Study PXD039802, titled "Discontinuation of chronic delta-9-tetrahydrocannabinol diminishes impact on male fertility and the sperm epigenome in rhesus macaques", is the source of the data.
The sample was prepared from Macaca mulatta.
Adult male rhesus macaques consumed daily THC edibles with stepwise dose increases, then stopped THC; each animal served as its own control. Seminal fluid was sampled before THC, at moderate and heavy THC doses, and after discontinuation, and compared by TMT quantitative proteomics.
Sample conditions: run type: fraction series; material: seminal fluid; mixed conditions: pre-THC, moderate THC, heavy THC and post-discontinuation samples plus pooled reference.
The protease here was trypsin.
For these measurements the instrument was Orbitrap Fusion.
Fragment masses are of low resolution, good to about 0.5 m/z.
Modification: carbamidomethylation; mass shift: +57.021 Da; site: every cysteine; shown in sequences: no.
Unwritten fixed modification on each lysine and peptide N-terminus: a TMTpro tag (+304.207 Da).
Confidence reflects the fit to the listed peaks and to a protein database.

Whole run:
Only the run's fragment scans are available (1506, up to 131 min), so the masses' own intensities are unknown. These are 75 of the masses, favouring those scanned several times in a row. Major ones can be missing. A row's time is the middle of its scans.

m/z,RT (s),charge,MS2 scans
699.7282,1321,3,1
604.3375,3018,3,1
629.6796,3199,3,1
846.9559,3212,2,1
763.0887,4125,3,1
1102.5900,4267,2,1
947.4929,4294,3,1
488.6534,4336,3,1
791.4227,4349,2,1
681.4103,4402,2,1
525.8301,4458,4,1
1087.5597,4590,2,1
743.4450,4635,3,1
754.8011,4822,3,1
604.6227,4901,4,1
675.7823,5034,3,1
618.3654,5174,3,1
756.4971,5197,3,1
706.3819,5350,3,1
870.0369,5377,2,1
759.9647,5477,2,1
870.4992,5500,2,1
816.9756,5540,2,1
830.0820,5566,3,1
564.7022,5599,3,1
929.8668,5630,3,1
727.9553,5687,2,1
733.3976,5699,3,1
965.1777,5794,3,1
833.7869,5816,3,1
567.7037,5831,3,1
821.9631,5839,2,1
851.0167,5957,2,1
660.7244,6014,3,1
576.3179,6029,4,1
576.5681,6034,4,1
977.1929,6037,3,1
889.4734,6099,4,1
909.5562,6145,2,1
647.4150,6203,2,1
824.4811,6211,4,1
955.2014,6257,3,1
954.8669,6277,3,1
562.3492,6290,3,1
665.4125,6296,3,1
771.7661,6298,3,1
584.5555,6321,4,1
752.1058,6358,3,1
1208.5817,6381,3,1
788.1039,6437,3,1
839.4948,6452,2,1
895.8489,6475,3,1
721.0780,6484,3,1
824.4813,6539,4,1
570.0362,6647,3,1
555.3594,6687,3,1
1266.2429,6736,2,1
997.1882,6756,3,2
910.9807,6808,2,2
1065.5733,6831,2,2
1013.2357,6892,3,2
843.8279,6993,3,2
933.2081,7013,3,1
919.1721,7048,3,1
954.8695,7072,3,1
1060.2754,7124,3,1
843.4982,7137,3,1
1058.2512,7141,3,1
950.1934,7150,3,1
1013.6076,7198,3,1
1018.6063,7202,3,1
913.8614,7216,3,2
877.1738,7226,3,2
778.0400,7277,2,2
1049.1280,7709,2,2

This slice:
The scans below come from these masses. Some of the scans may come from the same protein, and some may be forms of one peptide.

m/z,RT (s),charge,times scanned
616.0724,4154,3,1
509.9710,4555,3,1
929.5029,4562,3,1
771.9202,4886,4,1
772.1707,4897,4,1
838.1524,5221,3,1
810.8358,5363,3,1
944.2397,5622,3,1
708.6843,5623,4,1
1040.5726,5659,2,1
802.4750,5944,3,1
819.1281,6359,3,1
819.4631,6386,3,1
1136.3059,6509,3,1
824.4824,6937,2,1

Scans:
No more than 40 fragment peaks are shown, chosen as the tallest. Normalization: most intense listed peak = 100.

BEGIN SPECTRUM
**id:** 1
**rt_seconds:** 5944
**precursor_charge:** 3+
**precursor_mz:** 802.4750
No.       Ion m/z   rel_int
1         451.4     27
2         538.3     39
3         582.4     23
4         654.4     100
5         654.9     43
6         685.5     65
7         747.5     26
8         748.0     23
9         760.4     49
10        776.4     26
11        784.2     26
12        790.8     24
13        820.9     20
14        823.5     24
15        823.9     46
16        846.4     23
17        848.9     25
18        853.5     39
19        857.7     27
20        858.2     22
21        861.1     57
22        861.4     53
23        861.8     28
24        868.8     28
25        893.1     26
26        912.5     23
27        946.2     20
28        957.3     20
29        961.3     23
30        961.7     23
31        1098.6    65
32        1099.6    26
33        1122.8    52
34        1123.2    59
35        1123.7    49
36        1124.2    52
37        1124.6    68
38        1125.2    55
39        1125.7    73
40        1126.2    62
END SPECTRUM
Ranked matches:
* NLLDKDWNIFSK 0.99
Annotated peaks: b6 2+ = 654.4, y3 = 685.5, y6 = 1098.6, b9 2+ = 861.1, b4 = 760.4, y8 2+ = 823.9, y2 = 538.3, y1 = 451.4, b7 2+ = 747.5, y6 13C = 1099.6, y5 = 912.5

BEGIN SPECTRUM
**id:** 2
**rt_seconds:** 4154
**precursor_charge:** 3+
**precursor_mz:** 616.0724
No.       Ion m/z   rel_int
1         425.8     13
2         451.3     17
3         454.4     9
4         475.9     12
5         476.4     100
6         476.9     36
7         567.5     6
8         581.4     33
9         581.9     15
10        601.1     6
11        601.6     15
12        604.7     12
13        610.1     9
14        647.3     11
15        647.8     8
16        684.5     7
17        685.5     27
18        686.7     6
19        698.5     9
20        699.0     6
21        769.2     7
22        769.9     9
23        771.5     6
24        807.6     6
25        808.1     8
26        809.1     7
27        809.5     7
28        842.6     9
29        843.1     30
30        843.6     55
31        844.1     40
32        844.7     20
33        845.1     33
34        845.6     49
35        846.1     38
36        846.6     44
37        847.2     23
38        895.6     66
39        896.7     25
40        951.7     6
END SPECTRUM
Ranked matches:
* KLTPLAYK 0.85
Annotated peaks: b3 2+ = 476.4, y5 = 895.6, b5 2+ = 581.4, y3 = 685.5, y5 13C = 896.7, y1 = 451.3, b2 2+ = 425.8, parent-H2O 3+ = 610.1, b7 2+ = 698.5, y3 13C = 686.7, b3 = 951.7

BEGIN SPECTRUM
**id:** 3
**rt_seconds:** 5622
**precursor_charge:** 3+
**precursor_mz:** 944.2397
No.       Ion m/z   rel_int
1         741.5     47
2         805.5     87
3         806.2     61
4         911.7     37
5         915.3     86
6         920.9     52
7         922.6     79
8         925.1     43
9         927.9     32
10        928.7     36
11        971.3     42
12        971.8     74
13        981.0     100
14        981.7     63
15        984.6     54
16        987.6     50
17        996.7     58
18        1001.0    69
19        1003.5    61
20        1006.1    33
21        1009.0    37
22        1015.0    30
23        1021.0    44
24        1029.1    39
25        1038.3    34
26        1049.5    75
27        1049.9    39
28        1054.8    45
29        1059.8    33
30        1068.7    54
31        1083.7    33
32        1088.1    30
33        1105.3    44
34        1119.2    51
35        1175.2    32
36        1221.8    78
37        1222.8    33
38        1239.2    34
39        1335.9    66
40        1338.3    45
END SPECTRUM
Ranked matches:
* QVFGEAIKQPGITFIAAK 0.60
Annotated peaks: b9 2+ = 805.5, y9 = 1221.8, b7 = 1049.5, y9 13C = 1222.8

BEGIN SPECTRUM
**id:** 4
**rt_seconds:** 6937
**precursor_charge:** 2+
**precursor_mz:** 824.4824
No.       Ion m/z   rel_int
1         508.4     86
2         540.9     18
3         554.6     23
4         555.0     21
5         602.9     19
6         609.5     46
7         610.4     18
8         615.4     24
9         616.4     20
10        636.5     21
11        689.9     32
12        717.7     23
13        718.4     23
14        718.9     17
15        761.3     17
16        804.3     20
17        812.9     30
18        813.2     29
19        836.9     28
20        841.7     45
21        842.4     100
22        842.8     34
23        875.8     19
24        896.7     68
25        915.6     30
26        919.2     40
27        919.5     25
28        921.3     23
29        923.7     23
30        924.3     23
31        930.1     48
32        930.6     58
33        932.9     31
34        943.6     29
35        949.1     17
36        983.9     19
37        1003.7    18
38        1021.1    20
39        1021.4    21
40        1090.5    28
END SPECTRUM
Ranked matches: no peptide assigned

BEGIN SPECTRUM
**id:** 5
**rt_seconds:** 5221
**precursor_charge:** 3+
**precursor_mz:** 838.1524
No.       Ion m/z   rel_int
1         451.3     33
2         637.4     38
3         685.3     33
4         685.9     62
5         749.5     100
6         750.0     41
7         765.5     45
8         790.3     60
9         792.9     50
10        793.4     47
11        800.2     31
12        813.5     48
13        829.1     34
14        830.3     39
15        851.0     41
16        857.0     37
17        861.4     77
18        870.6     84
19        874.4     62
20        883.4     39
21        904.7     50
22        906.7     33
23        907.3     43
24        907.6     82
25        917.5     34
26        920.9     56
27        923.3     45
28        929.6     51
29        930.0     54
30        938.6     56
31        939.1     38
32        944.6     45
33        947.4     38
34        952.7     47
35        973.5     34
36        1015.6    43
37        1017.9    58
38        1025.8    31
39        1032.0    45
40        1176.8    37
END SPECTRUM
Ranked matches:
* KYNELLQSYQWK 0.99
Annotated peaks: b7 2+ = 749.5, b9 2+ = 874.4, b10 2+ = 938.6, b8 2+ = 792.9, y3 = 765.5, b11 2+ = 1032.0, y5 = 1015.6, y2 = 637.4, y8 2+ or b6 2+ = 685.3, y1 = 451.3

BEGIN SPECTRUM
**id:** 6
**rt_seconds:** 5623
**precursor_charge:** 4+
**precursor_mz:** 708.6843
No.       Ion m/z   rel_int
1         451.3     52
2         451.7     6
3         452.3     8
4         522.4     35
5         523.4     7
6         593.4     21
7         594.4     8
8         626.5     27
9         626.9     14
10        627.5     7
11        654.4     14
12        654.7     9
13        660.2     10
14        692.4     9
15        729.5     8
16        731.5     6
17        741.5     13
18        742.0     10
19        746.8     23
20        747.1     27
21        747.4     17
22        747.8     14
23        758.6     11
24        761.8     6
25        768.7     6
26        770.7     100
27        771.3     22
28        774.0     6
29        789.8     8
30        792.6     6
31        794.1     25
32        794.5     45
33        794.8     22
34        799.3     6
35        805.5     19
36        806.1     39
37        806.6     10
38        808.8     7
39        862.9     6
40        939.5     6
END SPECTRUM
Ranked matches:
* QVFGEAIKQPGITFIAAK isolated at M+1 0.90
Annotated peaks: y1 = 451.3, y2 = 522.4, y3 = 593.4, b9 2+ = 805.5, b8 2+ = 741.5, y3 13C = 594.4, y2 13C = 523.4

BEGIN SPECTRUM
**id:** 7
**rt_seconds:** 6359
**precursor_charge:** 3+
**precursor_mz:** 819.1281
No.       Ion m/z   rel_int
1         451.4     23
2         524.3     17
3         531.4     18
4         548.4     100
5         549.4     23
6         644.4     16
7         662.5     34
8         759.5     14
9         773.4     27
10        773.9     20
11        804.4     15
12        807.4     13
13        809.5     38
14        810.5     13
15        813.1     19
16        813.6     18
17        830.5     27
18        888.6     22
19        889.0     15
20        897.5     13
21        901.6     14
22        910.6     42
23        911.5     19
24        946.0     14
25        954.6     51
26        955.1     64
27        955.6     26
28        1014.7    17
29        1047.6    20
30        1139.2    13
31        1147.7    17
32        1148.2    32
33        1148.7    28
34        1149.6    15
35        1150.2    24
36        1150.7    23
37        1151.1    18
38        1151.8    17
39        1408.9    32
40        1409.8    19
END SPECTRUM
Ranked matches:
* LILADALCYAHTFNPK 0.99
Annotated peaks: y2 = 548.4, b14 2+ = 954.6, y5 = 910.6, y4 = 809.5, y3 = 662.5, b10 = 1408.9, b5 = 830.5, b11 2+ = 773.4, y1 = 451.4, y2 13C = 549.4, b13-H2O 2+ = 888.6, y6 = 1047.6, b10 13C = 1409.8, y5 13C = 911.5, b2 = 531.4, y6 2+ = 524.3, b7 = 1014.7, b3 or y3-H2O = 644.4, b6 = 901.6, b13 2+ or y13-H2O 2+ = 897.5, y4 13C = 810.5

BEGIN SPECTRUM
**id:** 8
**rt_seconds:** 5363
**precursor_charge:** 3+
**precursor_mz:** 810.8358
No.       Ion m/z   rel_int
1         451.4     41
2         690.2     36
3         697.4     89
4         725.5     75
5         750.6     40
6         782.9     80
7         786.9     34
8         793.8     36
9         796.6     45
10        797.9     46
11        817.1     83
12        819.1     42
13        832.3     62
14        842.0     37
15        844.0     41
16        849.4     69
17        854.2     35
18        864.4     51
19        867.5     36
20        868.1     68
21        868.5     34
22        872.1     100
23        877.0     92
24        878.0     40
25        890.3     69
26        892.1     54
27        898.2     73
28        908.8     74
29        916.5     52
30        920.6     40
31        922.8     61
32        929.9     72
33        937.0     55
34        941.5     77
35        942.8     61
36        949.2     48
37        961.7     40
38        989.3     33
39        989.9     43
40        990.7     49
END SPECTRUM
Ranked matches:
* NKDIVTVANAVFVK 0.98
Annotated peaks: y3 = 697.4, b8 2+ = 725.5, b13 2+ = 990.7, y4 = 796.6, y1 = 451.4, y5 or b11 2+ = 867.5, b7 2+ = 690.2

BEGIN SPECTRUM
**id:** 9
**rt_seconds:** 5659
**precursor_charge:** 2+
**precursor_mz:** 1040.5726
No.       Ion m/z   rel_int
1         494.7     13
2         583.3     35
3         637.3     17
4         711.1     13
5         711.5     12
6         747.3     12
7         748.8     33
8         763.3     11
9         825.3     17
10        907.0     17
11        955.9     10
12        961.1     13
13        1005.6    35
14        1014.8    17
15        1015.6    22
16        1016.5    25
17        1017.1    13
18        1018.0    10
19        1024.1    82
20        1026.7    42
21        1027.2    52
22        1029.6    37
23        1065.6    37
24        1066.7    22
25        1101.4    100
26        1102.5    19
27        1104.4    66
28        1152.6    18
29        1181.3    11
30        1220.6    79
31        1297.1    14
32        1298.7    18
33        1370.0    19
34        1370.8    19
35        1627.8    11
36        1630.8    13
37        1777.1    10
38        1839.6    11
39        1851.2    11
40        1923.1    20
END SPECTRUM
Ranked matches:
* YNELLQSYQWK 0.90
Annotated peaks: b6 = 1065.6, b6 13C = 1066.7, y5 = 1015.6, y8 = 1370.0, b7 = 1152.6, b8-NH3 = 1298.7, y2 = 637.3, b3 = 711.5

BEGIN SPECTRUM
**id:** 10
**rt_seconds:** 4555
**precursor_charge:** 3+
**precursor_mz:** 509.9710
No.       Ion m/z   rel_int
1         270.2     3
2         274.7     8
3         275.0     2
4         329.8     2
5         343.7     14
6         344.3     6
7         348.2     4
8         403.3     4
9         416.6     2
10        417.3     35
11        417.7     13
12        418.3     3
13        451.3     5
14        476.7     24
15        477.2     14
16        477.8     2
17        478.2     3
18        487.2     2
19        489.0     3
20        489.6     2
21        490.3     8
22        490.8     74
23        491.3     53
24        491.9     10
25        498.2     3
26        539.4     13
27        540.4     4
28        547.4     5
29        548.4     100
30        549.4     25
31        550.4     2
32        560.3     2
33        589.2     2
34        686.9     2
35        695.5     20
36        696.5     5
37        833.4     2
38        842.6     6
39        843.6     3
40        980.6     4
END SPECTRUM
Ranked matches:
* PHFFFPK 0.99
Annotated peaks: y2 = 548.4, b5 2+ = 490.8, b4 2+ = 417.3, y2 13C = 549.4, y3 = 695.5, b3 2+ = 343.7, b2 or b6 2+ = 539.4, y2 2+ = 274.7, y4 = 842.6, y3 13C = 696.5, y1 = 451.3, b5 = 980.6, b2 2+ = 270.2, y4 13C = 843.6, b4 = 833.4

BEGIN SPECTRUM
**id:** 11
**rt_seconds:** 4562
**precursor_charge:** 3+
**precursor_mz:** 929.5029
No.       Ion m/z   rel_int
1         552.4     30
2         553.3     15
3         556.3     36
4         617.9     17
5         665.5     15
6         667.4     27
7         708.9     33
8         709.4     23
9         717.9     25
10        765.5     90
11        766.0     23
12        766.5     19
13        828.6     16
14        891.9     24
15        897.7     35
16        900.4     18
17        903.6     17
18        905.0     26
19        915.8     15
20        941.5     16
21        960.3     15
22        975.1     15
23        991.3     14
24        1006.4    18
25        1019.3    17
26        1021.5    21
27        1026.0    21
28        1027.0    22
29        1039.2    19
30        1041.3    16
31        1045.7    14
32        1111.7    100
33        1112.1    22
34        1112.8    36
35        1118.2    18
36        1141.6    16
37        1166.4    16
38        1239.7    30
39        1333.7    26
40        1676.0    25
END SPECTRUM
Ranked matches:
* QGASGGNTQEVTLQPGEYITK 0.90
Annotated peaks: y7 = 1111.7, b13-H2O 2+ = 765.5, y7 2+ = 556.3, b12-H2O 2+ = 708.9, y2 = 552.4, y8 = 1239.7, b11 2+ = 667.4, b11 = 1333.7, b14 = 1676.0, b12 2+ = 717.9, b19 2+ = 1118.2, b10 2+ = 617.9, y4 = 828.6, y3 = 665.5, b16 2+ = 915.8

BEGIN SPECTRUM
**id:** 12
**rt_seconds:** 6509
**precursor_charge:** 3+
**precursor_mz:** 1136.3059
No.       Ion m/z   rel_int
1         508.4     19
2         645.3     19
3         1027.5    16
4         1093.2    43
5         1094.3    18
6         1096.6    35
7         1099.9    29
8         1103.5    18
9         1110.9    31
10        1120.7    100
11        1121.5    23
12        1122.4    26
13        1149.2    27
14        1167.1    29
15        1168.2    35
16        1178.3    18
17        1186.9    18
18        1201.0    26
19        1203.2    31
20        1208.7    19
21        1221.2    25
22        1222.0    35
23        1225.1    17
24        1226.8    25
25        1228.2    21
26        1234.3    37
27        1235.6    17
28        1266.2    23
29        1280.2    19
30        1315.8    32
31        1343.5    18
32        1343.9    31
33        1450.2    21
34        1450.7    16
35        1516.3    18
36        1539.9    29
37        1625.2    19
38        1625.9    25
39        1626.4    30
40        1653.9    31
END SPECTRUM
Ranked matches:
* AGPDTNGSQFFITLTKPTWLDGK 0.75
Annotated peaks: y7 = 1120.7, b18-H2O 2+ = 1234.3, y9 = 1653.9, b12 = 1539.9, y7 13C = 1121.5, b21 2+ = 1450.2, b4 = 645.3, y2 = 508.4, y22 2+ = 1516.3

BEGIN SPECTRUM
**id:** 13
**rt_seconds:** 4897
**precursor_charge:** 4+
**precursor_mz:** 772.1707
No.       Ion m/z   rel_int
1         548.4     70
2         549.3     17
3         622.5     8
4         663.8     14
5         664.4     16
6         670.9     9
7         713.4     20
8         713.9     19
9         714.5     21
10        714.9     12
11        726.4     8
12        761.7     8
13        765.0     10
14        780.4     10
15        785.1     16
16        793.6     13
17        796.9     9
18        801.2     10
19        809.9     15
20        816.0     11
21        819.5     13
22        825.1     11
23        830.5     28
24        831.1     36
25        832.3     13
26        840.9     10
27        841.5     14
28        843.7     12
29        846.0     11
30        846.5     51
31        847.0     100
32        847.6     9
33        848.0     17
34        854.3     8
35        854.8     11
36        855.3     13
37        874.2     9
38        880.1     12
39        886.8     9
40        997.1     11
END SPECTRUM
Ranked matches:
* YHLGLCYDVMTSCSLKPK isolated at M+1 0.90
Annotated peaks: y2 = 548.4, b16 3+ = 846.5, y9 2+ = 830.5, b9 2+ = 713.4, y2 13C = 549.3, b8 2+ = 663.8, y10 2+ = 880.1

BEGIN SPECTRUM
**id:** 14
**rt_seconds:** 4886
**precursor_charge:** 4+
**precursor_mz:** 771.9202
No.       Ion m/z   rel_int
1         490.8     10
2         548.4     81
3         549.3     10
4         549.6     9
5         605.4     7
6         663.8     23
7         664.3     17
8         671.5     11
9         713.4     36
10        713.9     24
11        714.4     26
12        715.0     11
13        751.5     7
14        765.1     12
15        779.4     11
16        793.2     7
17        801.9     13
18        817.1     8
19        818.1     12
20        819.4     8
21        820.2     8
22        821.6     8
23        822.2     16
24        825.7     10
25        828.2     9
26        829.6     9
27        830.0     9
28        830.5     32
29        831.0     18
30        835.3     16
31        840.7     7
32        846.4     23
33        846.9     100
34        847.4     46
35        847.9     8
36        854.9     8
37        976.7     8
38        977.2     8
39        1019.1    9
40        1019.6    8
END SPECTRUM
Ranked matches:
* YHLGLCYDVMTSCSLKPK 0.90
Annotated peaks: b16 3+ = 846.9, y2 = 548.4, b9 2+ = 713.4, y9 2+ = 830.5, b8 2+ = 663.8, y3 2+ = 490.8, y2 13C = 549.3, b11 2+ = 829.6, y12 2+ = 1019.1, b2 = 605.4

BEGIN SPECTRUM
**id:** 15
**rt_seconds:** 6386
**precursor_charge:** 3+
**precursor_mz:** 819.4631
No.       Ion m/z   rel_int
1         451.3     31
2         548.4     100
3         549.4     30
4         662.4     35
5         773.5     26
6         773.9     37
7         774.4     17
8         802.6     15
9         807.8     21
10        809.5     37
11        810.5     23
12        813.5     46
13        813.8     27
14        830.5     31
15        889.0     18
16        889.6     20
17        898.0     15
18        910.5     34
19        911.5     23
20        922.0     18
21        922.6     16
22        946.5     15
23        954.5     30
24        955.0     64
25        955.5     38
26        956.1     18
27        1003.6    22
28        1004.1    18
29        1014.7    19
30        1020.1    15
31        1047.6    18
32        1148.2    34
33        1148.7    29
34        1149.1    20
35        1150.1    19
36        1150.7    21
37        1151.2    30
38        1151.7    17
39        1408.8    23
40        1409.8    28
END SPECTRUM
Ranked matches:
* LILADALCYAHTFNPK isolated at M+1 0.85
Annotated peaks: y2 = 548.4, y4 = 809.5, b11 2+ = 773.9, y3 = 662.4, y5 = 910.5, y1 = 451.3, b5 = 830.5, b14 2+ = 954.5, y2 13C = 549.4, y4 13C = 810.5, y5 13C = 911.5, b10 = 1408.8, b7 = 1014.7, y6 = 1047.6, a5 = 802.6

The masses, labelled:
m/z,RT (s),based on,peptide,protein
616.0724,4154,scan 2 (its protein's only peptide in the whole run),KLTPLAYK,SHH (rests on one peptide)
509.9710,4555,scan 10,PHFFFPK,CLU
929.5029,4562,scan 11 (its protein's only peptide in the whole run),QGASGGNTQEVTLQPGEYITK,Jacalin-type lectin domain-containing protein (G7NP48) (rests on one peptide)
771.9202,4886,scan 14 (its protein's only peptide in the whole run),YHLGLCYDVMTSCSLKPK,PATE2 (rests on one peptide)
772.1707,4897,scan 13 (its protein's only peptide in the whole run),YHLGLCYDVMTSCSLKPK isolated at M+1,PATE2 (rests on one peptide)
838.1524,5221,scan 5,KYNELLQSYQWK,CLU
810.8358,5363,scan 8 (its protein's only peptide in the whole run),NKDIVTVANAVFVK,SERPINE2 (rests on one peptide)
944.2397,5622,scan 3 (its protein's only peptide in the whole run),QVFGEAIKQPGITFIAAK (uncertain),"IFITM10, if the peptide is right (rests on one peptide)"
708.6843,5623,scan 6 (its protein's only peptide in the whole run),QVFGEAIKQPGITFIAAK isolated at M+1,IFITM10 (rests on one peptide)
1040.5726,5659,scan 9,YNELLQSYQWK,CLU
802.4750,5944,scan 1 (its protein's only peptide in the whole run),NLLDKDWNIFSK,CSF1 (rests on one peptide)
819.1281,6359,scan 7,LILADALCYAHTFNPK,LAP3
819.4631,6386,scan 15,LILADALCYAHTFNPK isolated at M+1,LAP3
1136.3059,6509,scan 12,AGPDTNGSQFFITLTKPTWLDGK (uncertain),"PPIC, if the peptide is right"
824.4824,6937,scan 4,unlabelled,-

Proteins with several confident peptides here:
- Scans 5, 9 and 10: 3 peptides of Clusterin (CLU, A0A5F7ZJ02). These scans cover residues 256-262 and 380-391 of its 489 residues.